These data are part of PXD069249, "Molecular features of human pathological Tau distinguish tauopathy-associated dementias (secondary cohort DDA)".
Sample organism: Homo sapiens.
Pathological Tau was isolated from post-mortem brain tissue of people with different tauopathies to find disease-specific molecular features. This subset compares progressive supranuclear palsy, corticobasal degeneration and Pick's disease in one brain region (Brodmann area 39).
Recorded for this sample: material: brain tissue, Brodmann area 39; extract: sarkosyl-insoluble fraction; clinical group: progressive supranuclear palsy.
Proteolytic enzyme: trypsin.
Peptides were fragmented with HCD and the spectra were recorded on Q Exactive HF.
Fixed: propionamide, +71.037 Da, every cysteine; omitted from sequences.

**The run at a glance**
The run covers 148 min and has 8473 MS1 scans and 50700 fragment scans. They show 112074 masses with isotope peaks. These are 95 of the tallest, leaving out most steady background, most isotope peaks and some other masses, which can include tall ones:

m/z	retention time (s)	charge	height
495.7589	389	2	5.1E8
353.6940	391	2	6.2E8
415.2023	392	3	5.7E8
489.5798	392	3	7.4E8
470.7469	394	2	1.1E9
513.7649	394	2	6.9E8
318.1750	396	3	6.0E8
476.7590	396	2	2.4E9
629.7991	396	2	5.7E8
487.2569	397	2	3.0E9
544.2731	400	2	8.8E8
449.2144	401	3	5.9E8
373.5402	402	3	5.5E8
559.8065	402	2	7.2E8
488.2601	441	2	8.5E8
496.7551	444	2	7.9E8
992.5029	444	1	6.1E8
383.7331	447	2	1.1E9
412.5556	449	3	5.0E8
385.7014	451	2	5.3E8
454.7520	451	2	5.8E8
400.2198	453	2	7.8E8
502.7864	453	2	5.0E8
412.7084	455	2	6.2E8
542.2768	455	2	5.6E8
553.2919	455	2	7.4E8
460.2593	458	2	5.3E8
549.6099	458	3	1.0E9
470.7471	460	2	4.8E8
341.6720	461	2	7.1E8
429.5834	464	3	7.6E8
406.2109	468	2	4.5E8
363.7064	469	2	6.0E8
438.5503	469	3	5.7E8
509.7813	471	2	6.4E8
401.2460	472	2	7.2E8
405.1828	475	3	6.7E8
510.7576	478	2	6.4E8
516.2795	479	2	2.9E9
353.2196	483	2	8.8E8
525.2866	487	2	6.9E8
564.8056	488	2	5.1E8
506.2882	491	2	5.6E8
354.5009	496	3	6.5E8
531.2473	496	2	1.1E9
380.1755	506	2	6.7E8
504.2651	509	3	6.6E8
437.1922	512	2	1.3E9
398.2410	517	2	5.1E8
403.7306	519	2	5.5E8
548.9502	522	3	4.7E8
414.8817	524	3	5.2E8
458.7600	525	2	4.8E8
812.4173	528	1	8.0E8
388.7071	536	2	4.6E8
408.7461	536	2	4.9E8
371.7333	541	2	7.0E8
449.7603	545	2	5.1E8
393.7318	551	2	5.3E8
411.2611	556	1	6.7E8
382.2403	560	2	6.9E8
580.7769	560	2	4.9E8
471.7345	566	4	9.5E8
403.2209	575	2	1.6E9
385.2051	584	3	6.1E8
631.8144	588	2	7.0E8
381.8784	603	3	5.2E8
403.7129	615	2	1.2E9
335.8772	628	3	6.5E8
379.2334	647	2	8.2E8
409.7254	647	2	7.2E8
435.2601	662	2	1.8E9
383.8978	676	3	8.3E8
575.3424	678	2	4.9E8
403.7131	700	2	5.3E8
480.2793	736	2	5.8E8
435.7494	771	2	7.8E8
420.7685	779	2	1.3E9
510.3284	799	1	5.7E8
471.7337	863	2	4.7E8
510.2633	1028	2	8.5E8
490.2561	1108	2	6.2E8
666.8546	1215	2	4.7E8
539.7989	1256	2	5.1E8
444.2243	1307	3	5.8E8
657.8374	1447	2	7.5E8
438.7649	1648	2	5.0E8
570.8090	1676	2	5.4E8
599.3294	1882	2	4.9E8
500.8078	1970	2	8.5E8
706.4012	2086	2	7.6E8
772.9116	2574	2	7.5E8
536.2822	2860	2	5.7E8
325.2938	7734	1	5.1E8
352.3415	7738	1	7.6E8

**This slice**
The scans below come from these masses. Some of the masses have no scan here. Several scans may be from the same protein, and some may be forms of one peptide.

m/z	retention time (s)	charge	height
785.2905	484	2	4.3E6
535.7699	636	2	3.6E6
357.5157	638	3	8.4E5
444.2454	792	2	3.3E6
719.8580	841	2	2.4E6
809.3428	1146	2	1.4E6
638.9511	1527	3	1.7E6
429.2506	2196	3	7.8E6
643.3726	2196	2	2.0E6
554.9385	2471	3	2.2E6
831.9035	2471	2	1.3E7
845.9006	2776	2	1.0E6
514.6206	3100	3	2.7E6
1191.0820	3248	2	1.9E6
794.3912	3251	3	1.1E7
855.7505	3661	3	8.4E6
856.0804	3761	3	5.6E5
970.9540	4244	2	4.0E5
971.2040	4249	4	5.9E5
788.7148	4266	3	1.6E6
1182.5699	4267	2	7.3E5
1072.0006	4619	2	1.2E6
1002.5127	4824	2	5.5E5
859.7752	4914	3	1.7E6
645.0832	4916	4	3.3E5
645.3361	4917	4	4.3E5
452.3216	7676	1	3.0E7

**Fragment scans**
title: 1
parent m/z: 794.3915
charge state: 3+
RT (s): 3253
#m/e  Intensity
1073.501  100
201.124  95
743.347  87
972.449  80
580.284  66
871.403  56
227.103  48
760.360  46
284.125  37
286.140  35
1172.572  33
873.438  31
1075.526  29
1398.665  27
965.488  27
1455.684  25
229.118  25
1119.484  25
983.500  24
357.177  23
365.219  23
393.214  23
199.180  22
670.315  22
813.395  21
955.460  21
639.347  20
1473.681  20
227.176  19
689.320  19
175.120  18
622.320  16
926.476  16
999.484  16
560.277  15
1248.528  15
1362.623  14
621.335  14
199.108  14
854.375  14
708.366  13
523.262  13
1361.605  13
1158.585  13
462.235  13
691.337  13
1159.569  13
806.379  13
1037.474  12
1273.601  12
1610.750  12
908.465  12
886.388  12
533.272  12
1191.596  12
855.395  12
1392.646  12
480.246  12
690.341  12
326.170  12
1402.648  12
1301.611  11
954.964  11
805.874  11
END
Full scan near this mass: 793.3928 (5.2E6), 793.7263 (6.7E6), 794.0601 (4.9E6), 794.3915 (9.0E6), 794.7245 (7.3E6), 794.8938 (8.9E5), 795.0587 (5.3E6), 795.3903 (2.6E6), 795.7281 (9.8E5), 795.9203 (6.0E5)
Hits: {"QPALSAACLGPEVTTQYGGQYR": 0.99}
Source protein: Acylamino-acid-releasing enzyme (APEH, P13798)
Ion assignments: 175.120 y1; 199.108 int. PE-CO; 201.124 int. LS; 227.103 int. PE; 229.118 int. EV; 284.125 int. GPE; 326.170 int. PEV; 393.214 b4-NH3; 480.246 b5-NH3; 523.262 y4; 580.284 y5; 621.335 b7-H2O; 622.320 b7-NH3; 639.347 b7; 743.347 y6; 813.395 b8; 854.375 y7-NH3; 871.403 y7; 908.465 b9-H2O; 926.476 b9; 965.488 b10-H2O; 972.449 y8; 983.500 b10; 1073.501 y9; 1172.572 y10; 1301.611 y11; 1398.665 y12; 1455.684 y13

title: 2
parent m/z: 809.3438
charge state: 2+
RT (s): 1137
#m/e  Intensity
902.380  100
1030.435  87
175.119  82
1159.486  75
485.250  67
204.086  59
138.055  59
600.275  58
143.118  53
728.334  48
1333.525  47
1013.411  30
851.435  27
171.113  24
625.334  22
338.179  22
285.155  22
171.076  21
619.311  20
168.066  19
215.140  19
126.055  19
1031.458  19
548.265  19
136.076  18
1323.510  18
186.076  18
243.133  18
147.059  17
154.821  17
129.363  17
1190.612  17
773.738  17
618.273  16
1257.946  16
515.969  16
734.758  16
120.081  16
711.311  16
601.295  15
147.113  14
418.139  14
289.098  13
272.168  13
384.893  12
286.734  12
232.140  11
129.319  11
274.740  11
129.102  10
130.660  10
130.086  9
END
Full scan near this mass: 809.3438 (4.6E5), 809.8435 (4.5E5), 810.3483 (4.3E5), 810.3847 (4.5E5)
Hits: {"GLNCEQCQDFYR": 0.99}
Source protein: Laminin subunit beta-2 (LAMB2, P55268)
Ion assignments: 120.081 imm F; 136.076 imm Y; 143.118 a2; 171.113 b2; 175.119 y1; 285.155 b3; 289.098 int. NC; 338.179 y2; 418.139 int. NCE; 485.250 y3; 600.275 y4; 711.311 y5-NH3; 728.334 y5; 902.380 y6; 1013.411 y7-NH3; 1030.435 y7; 1159.486 y8; 1333.525 y9

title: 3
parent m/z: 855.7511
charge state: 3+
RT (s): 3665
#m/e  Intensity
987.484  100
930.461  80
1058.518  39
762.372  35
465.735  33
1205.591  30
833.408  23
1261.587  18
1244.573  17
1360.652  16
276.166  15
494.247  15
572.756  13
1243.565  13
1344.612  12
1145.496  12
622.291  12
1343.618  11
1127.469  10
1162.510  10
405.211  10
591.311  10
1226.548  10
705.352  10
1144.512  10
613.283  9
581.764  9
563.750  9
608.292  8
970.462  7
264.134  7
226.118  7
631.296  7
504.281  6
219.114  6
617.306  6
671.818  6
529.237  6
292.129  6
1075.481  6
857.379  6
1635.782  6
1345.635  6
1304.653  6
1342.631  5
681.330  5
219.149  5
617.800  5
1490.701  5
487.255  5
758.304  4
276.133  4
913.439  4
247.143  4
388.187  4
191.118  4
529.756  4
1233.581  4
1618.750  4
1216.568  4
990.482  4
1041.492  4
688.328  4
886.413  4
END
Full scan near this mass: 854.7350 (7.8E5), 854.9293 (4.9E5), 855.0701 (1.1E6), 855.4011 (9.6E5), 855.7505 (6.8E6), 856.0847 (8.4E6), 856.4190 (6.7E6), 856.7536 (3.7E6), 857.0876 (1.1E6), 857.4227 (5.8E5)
Hits: {"QYLVFHDGDSVVFAGPAGNSVETR": 0.98}
Source protein: Acylamino-acid-releasing enzyme (APEH, P13798)
Ion assignments: 191.118 int. FA-CO; 219.114 int. FA; 219.149 int. VF-CO; 226.118 int. AGP; 247.143 int. VF; 264.134 a2; 276.133 int. FAG; 276.166 y2; 292.129 b2; 388.187 b3-NH3; 405.211 b3; 465.735 y9^2; 487.255 b4-NH3; 494.247 y10^2; 504.281 b4; 529.237 b9-H2O^2; 572.756 b10-H2O^2; 581.764 b10^2; 591.311 y5; 622.291 b11-H2O^2; 631.296 b11^2; 671.818 b12-H2O^2; 688.328 y6-NH3; 705.352 y6; 762.372 y7; 833.408 y8; 886.413 b7-NH3; 913.439 y9-NH3; 930.461 y9; 970.462 y10-NH3; 987.484 y10; 1041.492 y11-NH3; 1058.518 y11; 1075.481 b9; 1144.512 b10-H2O; 1145.496 b10-NH3; 1162.510 b10; 1205.591 y12; 1233.581 a11; 1243.565 b11-H2O; 1244.573 b11-NH3; 1261.587 b11; 1304.653 y13; 1342.631 b12-H2O; 1343.618 b12-NH3; 1344.612 b12-NH3 13C; 1360.652 b12; 1490.701 b13-NH3; 1618.750 b15-NH3; 1635.782 b15

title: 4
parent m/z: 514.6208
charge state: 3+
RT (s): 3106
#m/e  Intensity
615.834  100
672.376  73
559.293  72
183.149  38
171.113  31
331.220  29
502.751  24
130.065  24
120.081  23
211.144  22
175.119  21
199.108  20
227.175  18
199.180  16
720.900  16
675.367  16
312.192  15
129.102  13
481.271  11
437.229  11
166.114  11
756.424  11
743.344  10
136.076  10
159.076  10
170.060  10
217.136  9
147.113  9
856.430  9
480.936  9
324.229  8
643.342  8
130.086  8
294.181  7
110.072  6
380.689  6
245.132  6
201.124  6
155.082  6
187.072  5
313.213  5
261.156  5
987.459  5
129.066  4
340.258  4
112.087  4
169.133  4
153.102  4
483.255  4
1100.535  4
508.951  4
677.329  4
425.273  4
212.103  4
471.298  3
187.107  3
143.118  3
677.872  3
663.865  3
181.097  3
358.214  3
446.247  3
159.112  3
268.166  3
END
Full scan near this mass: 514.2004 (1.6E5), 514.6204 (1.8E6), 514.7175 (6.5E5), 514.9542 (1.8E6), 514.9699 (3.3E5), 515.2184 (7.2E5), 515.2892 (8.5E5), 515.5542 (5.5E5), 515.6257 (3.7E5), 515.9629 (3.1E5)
Hits: {"TPLLLMLGQEDRR": 0.99}
Source protein: Acylamino-acid-releasing enzyme (APEH, P13798)
Ion assignments: 112.087 imm R-NH3; 166.114 y2^2; 171.113 a2; 175.119 y1; 181.097 b2-H2O; 183.149 int. PL-CO; 199.108 b2; 199.180 int. LL-CO; 211.144 int. PL; 217.136 int. LM-CO; 227.175 int. LL; 245.132 int. LM; 294.181 b3-H2O; 312.192 b3; 324.229 int. PLL; 331.220 y2; 340.258 int. LLL; 358.214 int. LLM; 380.689 y6^2; 425.273 b4; 437.229 y7^2; 446.247 y3; 471.298 int. LLLM; 480.936 y12^3; 481.271 y12^3 13C; 502.751 y8^2; 559.293 y9^2; 615.834 y10^2; 663.865 y11-NH3^2; 672.376 y11^2; 675.367 b12-H2O^2; 720.900 y12^2; 743.344 y6-NH3; 856.430 y7-NH3; 987.459 y8-NH3

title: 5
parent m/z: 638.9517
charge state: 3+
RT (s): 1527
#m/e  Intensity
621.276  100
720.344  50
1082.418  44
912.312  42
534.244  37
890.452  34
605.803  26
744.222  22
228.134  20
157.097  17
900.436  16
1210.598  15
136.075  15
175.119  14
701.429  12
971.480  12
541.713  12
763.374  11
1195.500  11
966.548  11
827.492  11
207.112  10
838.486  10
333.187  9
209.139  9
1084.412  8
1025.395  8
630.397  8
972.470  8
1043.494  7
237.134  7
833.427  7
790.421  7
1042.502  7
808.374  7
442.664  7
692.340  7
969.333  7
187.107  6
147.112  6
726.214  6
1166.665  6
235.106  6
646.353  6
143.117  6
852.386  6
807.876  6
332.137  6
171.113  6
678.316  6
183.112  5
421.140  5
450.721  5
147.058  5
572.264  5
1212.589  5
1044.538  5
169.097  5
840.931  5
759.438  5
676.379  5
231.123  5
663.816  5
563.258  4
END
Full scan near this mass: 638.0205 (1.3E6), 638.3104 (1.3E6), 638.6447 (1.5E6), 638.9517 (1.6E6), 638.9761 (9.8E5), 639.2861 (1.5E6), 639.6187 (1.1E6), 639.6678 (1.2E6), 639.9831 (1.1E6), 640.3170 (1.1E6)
Hits: {"CDSHDDPALGLVSGQCR": 0.99}
Source protein: Laminin subunit beta-2 (LAMB2, P55268)
Ion assignments: 143.117 int. LG-CO; 147.058 a1; 169.097 int. PA; 171.113 int. LG; 175.119 y1; 187.107 int. VS; 332.137 y2-NH3; 421.140 b7^2; 534.244 y4; 541.713 b10^2; 621.276 y5; 692.340 y13-H2O^2; 720.344 y6; 726.214 b6-H2O; 744.222 b6; 833.427 y7; 890.452 y8; 912.312 b8; 1025.395 b9; 1082.418 b10; 1195.500 b11

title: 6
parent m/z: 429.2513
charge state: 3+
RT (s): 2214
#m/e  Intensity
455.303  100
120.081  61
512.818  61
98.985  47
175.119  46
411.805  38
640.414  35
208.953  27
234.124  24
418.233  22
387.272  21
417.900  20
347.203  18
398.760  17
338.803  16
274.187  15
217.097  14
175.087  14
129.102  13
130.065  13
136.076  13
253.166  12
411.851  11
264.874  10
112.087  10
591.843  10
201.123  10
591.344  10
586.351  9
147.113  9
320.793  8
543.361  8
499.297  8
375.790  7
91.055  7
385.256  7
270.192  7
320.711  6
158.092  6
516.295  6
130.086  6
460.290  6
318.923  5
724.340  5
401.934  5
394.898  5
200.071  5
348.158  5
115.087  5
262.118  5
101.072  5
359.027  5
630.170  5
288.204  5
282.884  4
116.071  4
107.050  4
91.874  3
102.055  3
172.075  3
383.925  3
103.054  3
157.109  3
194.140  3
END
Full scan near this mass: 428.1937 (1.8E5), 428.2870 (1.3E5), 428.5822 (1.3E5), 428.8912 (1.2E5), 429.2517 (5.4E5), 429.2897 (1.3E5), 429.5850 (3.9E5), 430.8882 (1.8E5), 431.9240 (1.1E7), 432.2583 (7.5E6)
Hits: {"NFDLRPGVIVR": 0.99}
Source protein: S-adenosylmethionine synthase isoform type-2 (MAT2A, P31153) (or a close relative)
Ion assignments: 112.087 imm R-NH3; 120.081 imm F; 157.109 y1-H2O; 158.092 y1-NH3; 175.119 y1; 194.140 y3^2; 234.124 a2; 262.118 b2; 270.192 int. LR; 274.187 y2; 320.711 y6^2; 387.272 y3; 398.760 y7^2; 455.303 y8^2; 512.818 y9^2; 543.361 y5; 586.351 y10^2; 640.414 y6

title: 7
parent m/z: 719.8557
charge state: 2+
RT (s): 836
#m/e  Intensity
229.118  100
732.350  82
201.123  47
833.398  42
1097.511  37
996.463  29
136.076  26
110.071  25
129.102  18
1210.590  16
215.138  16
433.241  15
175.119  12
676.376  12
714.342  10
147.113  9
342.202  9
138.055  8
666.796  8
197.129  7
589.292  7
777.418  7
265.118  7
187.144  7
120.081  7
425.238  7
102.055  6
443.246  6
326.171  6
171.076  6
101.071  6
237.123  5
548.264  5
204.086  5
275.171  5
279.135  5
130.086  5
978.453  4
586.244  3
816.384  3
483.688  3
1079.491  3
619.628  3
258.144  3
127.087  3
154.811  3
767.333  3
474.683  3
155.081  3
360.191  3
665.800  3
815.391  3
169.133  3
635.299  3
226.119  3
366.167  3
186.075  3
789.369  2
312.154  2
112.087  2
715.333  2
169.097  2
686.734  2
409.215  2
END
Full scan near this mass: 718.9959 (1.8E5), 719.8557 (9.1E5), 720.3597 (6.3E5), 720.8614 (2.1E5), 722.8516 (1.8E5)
Hits: {"VEITYTPSDGTQK": 0.99}
Source protein: Isocitrate dehydrogenase [NADP] cytoplasmic (IDH1, O75874)
Ion assignments: 101.071 imm Q; 102.055 imm E; 129.102 y1-H2O; 130.086 y1-NH3; 136.076 imm Y; 147.113 y1; 187.144 int. IT-CO; 197.129 int. IT-H2O; 201.123 a2; 215.138 int. IT; 229.118 b2; 237.123 int. TY-CO; 258.144 y2-NH3; 265.118 int. TY; 275.171 y2; 342.202 b3; 366.167 int. TYT; 425.238 b4-H2O; 433.241 y4; 443.246 b4; 548.264 y5; 586.244 int. PSDGTQ; 635.299 y6; 714.342 y7-H2O; 732.350 y7; 815.391 y8-H2O; 833.398 y8; 978.453 y9-H2O; 996.463 y9; 1079.491 y10-H2O; 1097.511 y10; 1210.590 y11

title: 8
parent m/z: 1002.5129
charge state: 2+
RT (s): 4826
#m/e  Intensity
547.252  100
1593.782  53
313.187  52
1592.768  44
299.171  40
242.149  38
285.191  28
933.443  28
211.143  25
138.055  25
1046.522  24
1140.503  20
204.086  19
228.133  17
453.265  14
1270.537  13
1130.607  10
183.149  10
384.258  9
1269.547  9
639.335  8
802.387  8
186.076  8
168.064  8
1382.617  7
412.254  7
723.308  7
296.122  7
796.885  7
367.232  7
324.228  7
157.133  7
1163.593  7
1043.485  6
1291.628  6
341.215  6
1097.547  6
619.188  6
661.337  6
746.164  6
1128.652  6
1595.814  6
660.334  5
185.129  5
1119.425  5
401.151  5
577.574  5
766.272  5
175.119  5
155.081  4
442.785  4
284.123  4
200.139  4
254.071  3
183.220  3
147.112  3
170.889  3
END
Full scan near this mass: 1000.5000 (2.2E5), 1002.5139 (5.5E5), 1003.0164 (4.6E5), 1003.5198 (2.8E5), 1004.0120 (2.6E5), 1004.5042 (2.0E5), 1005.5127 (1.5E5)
Hits: {"AIGAVPLIQ[Deamidated]GEYMIPCEK": 0.99}
Source protein: Cathepsin D (CTSD, P07339)
Ion assignments: 147.112 y1; 157.133 a2; 185.129 b2; 228.133 int. GAV; 242.149 b3; 285.191 a4; 313.187 b4; 324.228 int. PLI; 341.215 int. IGAV; 384.258 a5; 401.151 int. PCE; 412.254 b5; 547.252 y4; 639.335 int. PLIQ[Deamidated]GE; 660.334 y5; 796.885 y13^2; 1140.503 y9; 1269.547 y10; 1382.617 y11; 1592.768 y13; 1593.782 y13 13C

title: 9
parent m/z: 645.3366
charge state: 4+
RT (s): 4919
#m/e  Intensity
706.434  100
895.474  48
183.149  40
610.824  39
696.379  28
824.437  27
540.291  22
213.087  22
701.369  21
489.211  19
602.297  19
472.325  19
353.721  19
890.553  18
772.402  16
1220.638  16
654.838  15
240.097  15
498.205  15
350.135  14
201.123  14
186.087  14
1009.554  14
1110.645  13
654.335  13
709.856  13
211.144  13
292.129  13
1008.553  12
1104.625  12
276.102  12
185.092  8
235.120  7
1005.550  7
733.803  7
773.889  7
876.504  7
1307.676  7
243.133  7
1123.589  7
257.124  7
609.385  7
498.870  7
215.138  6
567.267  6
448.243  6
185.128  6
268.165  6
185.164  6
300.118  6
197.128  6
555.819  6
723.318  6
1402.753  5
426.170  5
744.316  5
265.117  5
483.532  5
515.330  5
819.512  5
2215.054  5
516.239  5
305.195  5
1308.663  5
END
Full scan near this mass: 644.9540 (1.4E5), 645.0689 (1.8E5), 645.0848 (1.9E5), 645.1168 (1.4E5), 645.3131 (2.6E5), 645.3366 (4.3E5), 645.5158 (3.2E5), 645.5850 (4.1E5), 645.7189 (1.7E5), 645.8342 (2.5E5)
Hits: {"TCNVLVALEQQSPDIAQGVHLDR with an M+1 precursor": 0.98}
Source protein: S-adenosylmethionine synthase isoform type-2 (MAT2A, P31153)
Ion assignments: 257.124 int. AQG; 276.102 b2; 300.118 int. SPD; 448.243 y8^2; 489.211 b4; 540.291 y4; 602.297 b5; 610.824 y11^2; 654.335 y12^2; 654.838 y12^2 13C; 696.379 y6; 701.369 b6; 709.856 y13-NH3^2; 772.402 b7; 773.889 y14-NH3^2; 824.437 y7; 895.474 y8; 1008.553 y9; 1009.554 y9 13C; 1123.589 y10; 1220.638 y11; 1307.676 y12

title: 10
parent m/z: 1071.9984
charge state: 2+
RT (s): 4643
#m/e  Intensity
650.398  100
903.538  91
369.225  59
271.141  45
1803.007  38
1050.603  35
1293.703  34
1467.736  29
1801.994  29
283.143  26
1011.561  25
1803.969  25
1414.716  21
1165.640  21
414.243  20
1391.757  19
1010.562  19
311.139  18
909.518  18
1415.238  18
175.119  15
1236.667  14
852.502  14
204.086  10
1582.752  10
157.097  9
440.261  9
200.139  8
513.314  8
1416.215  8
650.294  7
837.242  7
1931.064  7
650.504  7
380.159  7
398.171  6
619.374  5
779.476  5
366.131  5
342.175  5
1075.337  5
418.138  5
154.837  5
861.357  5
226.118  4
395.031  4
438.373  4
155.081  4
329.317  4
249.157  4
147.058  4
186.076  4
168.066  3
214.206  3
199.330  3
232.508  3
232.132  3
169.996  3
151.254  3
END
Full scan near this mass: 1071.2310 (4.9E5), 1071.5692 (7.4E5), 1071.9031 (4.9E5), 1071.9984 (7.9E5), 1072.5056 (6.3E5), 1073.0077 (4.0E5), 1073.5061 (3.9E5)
Hits: {"YFSYDCGADFPGVPLAPPR": 0.99}
Source protein: Laminin subunit beta-2 (LAMB2, P55268)
Ion assignments: 155.081 int. PG; 175.119 y1; 283.143 a2; 311.139 b2; 366.131 int. SYD; 369.225 y3; 380.159 b3-H2O; 398.171 b3; 418.138 int. DCGA; 440.261 y4; 650.398 y6; 903.538 y9; 1050.603 y10; 1165.640 y11; 1236.667 y12; 1293.703 y13; 1467.736 y14; 1582.752 y15
Likely also present: GVNIGGAGSYIYEKPLAEGPQVTGPIEVPAAR, 3+, precursor 1070.90. Ions: 157.097 b2; 271.141 b3; 414.243 y4; 513.314 y5; 909.518 y9; 1010.562 y10; 1391.757 y14

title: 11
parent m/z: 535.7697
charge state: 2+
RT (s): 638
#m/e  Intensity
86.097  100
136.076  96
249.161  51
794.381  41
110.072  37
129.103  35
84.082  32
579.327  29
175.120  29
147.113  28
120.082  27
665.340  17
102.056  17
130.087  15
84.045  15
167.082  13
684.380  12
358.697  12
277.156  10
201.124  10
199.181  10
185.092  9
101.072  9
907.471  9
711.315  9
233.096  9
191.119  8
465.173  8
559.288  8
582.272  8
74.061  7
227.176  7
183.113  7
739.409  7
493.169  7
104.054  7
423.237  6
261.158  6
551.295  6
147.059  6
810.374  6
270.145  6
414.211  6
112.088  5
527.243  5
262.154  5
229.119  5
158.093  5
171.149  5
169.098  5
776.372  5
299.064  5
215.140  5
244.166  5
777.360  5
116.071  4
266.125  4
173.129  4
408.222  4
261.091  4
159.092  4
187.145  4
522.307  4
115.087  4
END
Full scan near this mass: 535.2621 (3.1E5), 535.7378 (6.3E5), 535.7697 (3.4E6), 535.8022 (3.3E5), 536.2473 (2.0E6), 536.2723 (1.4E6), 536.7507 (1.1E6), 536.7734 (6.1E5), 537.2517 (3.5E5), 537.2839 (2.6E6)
Hits: {"YLENQTFR": 0.99}
Source protein: Kinesin-like protein KIF2A (KIF2A, O00139)
Ion assignments: 74.061 imm T; 84.045 imm E-H2O; 86.097 imm L/I; 101.072 imm Q; 102.056 imm E; 112.088 imm R-NH3; 120.082 imm F; 136.076 imm Y; 158.093 y1-NH3; 175.120 y1; 249.161 a2; 277.156 b2; 423.237 y3; 551.295 y4; 665.340 y5; 776.372 y6-H2O; 777.360 y6-NH3; 794.381 y6; 907.471 y7

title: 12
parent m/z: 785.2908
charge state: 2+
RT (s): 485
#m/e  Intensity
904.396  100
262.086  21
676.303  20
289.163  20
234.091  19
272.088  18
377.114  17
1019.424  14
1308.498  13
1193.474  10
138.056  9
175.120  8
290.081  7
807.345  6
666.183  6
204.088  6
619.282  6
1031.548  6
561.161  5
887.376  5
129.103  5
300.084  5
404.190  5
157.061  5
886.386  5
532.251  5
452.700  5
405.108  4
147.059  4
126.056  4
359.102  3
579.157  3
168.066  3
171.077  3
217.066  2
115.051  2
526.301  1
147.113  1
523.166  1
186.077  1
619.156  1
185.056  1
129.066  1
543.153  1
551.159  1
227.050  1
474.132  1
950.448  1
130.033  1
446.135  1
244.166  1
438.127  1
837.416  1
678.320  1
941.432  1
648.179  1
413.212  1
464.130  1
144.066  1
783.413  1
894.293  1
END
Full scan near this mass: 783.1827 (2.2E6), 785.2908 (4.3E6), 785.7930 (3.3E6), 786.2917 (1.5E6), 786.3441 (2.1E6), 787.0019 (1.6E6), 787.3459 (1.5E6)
Hits: {"SCDCDPMGSQDGGR": 0.99}
Source protein: Laminin subunit beta-2 (LAMB2, P55268)
Ion assignments: 115.051 int. GG; 175.120 y1; 234.091 a2; 262.086 b2; 289.163 y3; 290.081 int. CD; 359.102 b3-H2O; 377.114 b3; 404.190 y4; 405.108 int. DCD; 452.700 y9^2; 464.130 int. CDC; 523.166 a4; 532.251 y5; 551.159 b4; 579.157 int. CDCD; 619.282 y6; 648.179 b5-H2O; 666.183 b5; 676.303 y7; 807.345 y8; 886.386 y9-H2O; 887.376 y9-NH3; 904.396 y9; 1019.424 y10; 1193.474 y11; 1308.498 y12

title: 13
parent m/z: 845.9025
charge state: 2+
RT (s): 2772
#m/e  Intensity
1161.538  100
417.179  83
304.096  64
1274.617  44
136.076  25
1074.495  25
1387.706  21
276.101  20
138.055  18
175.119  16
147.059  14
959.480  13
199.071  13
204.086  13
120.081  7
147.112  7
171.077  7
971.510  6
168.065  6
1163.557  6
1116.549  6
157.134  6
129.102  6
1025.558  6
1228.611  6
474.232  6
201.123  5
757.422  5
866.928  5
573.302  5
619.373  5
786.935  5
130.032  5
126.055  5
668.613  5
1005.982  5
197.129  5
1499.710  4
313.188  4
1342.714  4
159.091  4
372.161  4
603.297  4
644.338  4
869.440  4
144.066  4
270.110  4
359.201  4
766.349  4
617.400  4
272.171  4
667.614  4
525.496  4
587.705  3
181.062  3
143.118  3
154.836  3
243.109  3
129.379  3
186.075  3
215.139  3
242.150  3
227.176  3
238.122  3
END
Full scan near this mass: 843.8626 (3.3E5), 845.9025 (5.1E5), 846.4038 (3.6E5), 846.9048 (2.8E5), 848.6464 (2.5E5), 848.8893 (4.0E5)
Hits: {"CELLSDDSLAVS[Formyl]SPR": 0.80, "CELLSDDSLAVSS[Formyl]PR": 0.05}
The site of the modification is ambiguous.
Source protein: Acylamino-acid-releasing enzyme (APEH, P13798)
Ion assignments, taking the likeliest candidate: 147.059 a1; 175.119 y1; 201.123 int. LS; 227.176 int. LL; 272.171 y2; 276.101 a2; 304.096 b2; 359.201 y3; 417.179 b3; 474.232 y4; 573.302 y5; 644.338 y6; 757.422 y7; 959.480 y9; 1074.495 y10; 1161.538 y11; 1274.617 y12; 1387.706 y13; 1499.710 y14-NH3

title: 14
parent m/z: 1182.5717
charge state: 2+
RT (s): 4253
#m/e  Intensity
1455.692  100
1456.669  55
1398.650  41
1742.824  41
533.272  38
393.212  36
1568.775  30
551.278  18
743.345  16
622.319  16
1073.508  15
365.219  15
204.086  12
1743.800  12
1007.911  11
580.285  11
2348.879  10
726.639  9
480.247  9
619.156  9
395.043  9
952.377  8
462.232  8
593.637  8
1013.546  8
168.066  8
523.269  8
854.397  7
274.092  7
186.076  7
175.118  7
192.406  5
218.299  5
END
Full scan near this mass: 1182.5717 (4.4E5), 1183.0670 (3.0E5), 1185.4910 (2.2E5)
Compared with scan 1, this peptide measures about 17.02 Da lighter. The peaks in common include scan 1's y1, y4, y5, y6, y9, y12 and y13. Moved by the same mass: that scan's b7 to 622.319.
Hits: {"[Gln->pyro-Glu]-QPALSAACLGPEVTTQYGGQYR": 0.99}
Source protein: Acylamino-acid-releasing enzyme (APEH, P13798)
Ion assignments: 175.118 y1; 365.219 a4; 393.212 b4; 462.232 b5-H2O; 480.247 b5; 523.269 y4; 533.272 b6-H2O; 551.278 b6; 580.285 y5; 622.319 b7; 743.345 y6; 1073.508 y9; 1398.650 y12; 1455.692 y13; 1568.775 y14; 1742.824 y15

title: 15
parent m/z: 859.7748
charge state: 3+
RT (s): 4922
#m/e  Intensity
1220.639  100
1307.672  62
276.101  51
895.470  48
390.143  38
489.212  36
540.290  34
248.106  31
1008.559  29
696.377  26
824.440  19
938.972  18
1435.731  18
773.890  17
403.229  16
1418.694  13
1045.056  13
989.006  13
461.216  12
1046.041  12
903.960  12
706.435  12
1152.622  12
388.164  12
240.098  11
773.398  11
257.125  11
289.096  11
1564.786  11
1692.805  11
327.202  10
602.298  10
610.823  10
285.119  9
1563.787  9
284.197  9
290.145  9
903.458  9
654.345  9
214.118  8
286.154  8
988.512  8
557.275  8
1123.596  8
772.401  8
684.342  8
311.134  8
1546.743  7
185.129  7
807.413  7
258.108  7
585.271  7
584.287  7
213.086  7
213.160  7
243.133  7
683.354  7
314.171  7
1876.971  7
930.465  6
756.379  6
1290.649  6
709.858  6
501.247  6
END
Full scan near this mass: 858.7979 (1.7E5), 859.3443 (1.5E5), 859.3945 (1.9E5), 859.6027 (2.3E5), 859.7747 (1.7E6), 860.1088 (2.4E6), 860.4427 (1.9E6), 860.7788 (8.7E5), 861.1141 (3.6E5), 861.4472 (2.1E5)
Hits: {"TCNVLVALEQQSPDIAQGVHLDR": 0.99}
Source protein: S-adenosylmethionine synthase isoform type-2 (MAT2A, P31153)
Ion assignments: 185.129 int. AL; 213.086 int. PD; 213.160 int. VL; 214.118 int. NV; 240.098 int. EQ-H2O; 243.133 int. LE; 248.106 a2; 257.125 int. QQ; 258.108 int. EQ; 276.101 b2; 284.197 int. LVA; 289.096 int. CN; 290.145 y2; 314.171 int. ALE; 327.202 int. NVL; 388.164 int. CNV; 390.143 b3; 403.229 y3; 461.216 a4; 489.212 b4; 501.247 int. CNVL; 540.290 y4; 584.287 b5-H2O; 585.271 b5-NH3; 602.298 b5; 610.823 y11^2; 654.345 y12^2; 683.354 b6-H2O; 684.342 b6-NH3; 696.377 y6; 709.858 y13-NH3^2; 772.401 b7; 773.398 y14-H2O^2; 773.890 y14-NH3^2; 807.413 y7-NH3; 824.440 y7; 895.470 y8; 903.458 y16^2; 903.960 y16^2 13C; 930.465 y17-NH3^2; 938.972 y17^2; 988.512 y18^2; 989.006 y18^2 13C; 1008.559 y9; 1045.056 y19^2; 1123.596 y10; 1220.639 y11; 1290.649 y12-NH3; 1307.672 y12; 1418.694 y13-NH3; 1435.731 y13; 1546.743 y14-NH3; 1563.787 y14; 1564.786 y14 13C; 1876.971 y17

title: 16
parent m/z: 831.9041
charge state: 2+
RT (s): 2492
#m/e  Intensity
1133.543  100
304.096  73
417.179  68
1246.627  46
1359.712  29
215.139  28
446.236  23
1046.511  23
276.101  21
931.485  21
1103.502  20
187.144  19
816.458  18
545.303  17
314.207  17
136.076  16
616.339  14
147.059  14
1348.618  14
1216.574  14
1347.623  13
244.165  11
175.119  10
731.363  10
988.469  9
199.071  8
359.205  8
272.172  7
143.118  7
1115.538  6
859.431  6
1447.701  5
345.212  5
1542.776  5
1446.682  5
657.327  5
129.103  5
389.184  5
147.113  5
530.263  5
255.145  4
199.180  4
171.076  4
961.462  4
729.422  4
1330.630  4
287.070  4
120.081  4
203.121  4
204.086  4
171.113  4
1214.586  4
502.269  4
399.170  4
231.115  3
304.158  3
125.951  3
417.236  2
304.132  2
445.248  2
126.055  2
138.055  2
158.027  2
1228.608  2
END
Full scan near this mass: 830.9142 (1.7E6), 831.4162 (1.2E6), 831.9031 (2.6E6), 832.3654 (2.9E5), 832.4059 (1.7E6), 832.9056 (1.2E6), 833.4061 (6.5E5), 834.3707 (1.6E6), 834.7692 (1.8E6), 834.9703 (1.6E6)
Hits: {"CELLSDDSLAVSSPR": 0.99}
Source protein: Acylamino-acid-releasing enzyme (APEH, P13798)
Ion assignments: 143.118 int. AV-CO; 147.059 a1; 171.113 int. AV; 175.119 y1; 255.145 y2-NH3; 272.172 y2; 276.101 a2; 304.096 b2; 314.207 int. LLS; 359.205 y3; 389.184 a3; 399.170 b3-H2O; 417.179 b3; 446.236 y4; 502.269 a4; 530.263 b4; 545.303 y5; 616.339 y6; 729.422 y7; 816.458 y8; 931.485 y9; 1046.511 y10; 1115.538 y11-H2O; 1133.543 y11; 1228.608 y12-H2O; 1246.627 y12; 1359.712 y13

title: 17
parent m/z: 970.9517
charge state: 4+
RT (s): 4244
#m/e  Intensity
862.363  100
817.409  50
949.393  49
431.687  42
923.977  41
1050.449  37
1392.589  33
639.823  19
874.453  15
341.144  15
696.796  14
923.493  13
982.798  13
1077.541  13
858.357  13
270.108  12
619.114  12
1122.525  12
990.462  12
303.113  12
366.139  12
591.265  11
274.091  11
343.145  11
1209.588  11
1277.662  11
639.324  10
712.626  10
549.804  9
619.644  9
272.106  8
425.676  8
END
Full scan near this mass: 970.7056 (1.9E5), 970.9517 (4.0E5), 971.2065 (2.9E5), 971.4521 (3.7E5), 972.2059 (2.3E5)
Hits: {"LSAHTHTLSLTDINELVCGAPGDAPCATSPCGGAGCR with an M+1 precursor": 0.45, "LSAHTHTLSLTDIN[Deamidated]ELVCGAPGDAPCATSPCGGAGCR": 0.15}
Either deamidation, or the instrument picked a heavier isotope.
Source protein: Laminin subunit beta-2 (LAMB2, P55268), if the peptide is right
Ion assignments, taking the likeliest candidate: 270.108 int. PGD; 272.106 int. PC; 303.113 int. CGA; 341.144 int. APGD; 343.145 int. APC; 431.687 y8^2; 591.265 y6; 639.324 b12^2; 639.823 b12^2 13C; 696.796 y13^2; 817.409 b15^2; 858.357 y17-NH3^2; 862.363 y8; 923.493 b17^2; 949.393 y9; 1050.449 y10; 1277.662 b12; 1392.589 y13

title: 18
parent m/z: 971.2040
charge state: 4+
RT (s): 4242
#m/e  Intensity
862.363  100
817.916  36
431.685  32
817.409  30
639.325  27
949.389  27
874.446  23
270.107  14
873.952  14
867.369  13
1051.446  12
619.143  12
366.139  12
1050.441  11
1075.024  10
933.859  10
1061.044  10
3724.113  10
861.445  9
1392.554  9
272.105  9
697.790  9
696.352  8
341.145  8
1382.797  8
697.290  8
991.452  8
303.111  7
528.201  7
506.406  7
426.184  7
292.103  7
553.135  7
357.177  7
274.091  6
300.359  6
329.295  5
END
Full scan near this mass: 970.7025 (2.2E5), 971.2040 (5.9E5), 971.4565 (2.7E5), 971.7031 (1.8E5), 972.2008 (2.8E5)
Hits: {"LSAHTHTLSLTDINELVCGAPGDAPCATSPCGGAGCR with an M+2 precursor": 0.60}
Source protein: Laminin subunit beta-2 (LAMB2, P55268), if the peptide is right
Ion assignments: 270.107 int. PGD; 272.105 int. PC; 303.111 int. CGA; 341.145 int. APGD; 357.177 int. INE; 431.685 y8^2; 639.325 b12^2; 817.409 b15^2; 817.916 b15^2 13C; 862.363 y8; 873.952 b16^2; 874.446 b16^2 13C; 949.389 y9; 1050.441 y10; 1051.446 y10 13C

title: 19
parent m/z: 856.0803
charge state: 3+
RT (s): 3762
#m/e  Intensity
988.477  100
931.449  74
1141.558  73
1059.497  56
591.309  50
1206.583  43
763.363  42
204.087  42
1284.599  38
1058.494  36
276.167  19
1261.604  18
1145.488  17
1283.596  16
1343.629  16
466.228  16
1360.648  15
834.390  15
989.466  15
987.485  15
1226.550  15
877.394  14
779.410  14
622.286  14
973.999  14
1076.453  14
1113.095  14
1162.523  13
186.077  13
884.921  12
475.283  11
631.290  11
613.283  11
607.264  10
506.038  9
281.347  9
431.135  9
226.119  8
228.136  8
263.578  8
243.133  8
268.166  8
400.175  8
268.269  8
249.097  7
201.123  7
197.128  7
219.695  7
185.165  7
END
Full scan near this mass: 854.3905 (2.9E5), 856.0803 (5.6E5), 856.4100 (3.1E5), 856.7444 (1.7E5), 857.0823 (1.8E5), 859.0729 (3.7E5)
Relative to scan 3, the neutral mass is about 0.99 Da heavier. Recurring here: scan 3's b10, b11, b11^2, b12, y2 and y5. Moved by the same mass, divided by the ion's charge: that scan's y7 to 763.363, y8 to 834.390, y9 to 931.449, y9^2 to 466.228, y10 to 988.477.
Hits: {"QYLVFHDGDSVVFAGPAGN[Deamidated]SVETR": 0.90}
Source protein: Acylamino-acid-releasing enzyme (APEH, P13798)
Ion assignments: 226.119 int. AGP; 276.167 y2; 466.228 y9^2; 591.309 y5; 622.286 b11-H2O^2; 631.290 b11^2; 763.363 y7; 834.390 y8; 931.449 y9; 988.477 y10; 1059.497 y11; 1145.488 b10-NH3; 1162.523 b10; 1206.583 y12; 1261.604 b11; 1343.629 b12-NH3; 1360.648 b12

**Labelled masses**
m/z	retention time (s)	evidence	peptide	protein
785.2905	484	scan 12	SCDCDPMGSQDGGR	LAMB2
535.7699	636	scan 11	YLENQTFR	KIF2A
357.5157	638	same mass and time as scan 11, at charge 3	YLENQTFR	KIF2A
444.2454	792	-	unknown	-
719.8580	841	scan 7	VEITYTPSDGTQK	IDH1
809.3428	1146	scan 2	GLNCEQCQDFYR	LAMB2
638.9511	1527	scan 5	CDSHDDPALGLVSGQCR	LAMB2
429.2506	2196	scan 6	NFDLRPGVIVR	MAT2A (or a close relative)
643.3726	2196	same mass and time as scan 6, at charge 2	NFDLRPGVIVR	MAT2A (or a close relative)
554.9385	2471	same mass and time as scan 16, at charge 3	CELLSDDSLAVSSPR	APEH
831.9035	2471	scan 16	CELLSDDSLAVSSPR	APEH
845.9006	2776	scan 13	CELLSDDSLAVS[Formyl]SPR (site uncertain)	APEH
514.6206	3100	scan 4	TPLLLMLGQEDRR	APEH
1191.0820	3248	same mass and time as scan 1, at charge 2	QPALSAACLGPEVTTQYGGQYR	APEH
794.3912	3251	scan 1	QPALSAACLGPEVTTQYGGQYR	APEH
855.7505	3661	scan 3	QYLVFHDGDSVVFAGPAGNSVETR	APEH
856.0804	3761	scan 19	QYLVFHDGDSVVFAGPAGN[Deamidated]SVETR	APEH
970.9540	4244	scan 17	LSAHTHTLSLTDINELVCGAPGDAPCATSPCGGAGCR with an M+1 precursor (only a guess)	LAMB2, if the peptide is right
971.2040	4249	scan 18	LSAHTHTLSLTDINELVCGAPGDAPCATSPCGGAGCR with an M+2 precursor (uncertain)	LAMB2, if the peptide is right
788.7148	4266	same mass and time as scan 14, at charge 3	[Gln->pyro-Glu]-QPALSAACLGPEVTTQYGGQYR	APEH
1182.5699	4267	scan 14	[Gln->pyro-Glu]-QPALSAACLGPEVTTQYGGQYR	APEH
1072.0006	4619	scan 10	YFSYDCGADFPGVPLAPPR	LAMB2
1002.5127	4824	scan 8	AIGAVPLIQ[Deamidated]GEYMIPCEK	CTSD
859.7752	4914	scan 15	TCNVLVALEQQSPDIAQGVHLDR	MAT2A
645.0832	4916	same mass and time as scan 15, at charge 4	TCNVLVALEQQSPDIAQGVHLDR	MAT2A
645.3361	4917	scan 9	TCNVLVALEQQSPDIAQGVHLDR with an M+1 precursor	MAT2A
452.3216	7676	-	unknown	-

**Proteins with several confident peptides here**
- Scans 1, 3, 4, 13, 14, 16 and 19: 4 peptides of Acylamino-acid-releasing enzyme (APEH, P13798). These scans cover residues 23-44, 66-89, 292-306 and 665-677 of its 732 residues.
- Scans 2, 5, 10 and 12: 4 peptides of Laminin subunit beta-2 (LAMB2, P55268). These scans cover residues 177-195, 318-329 and 409-439 of its 1798 residues. Scans 17 and 18 may belong here too.
- Scans 6, 9 and 15: 2 peptides of S-adenosylmethionine synthase isoform type-2 (MAT2A, P31153). These scans cover residues 103-125 and 352-362 of its 395 residues. 1 of the peptides could also come from a close relative.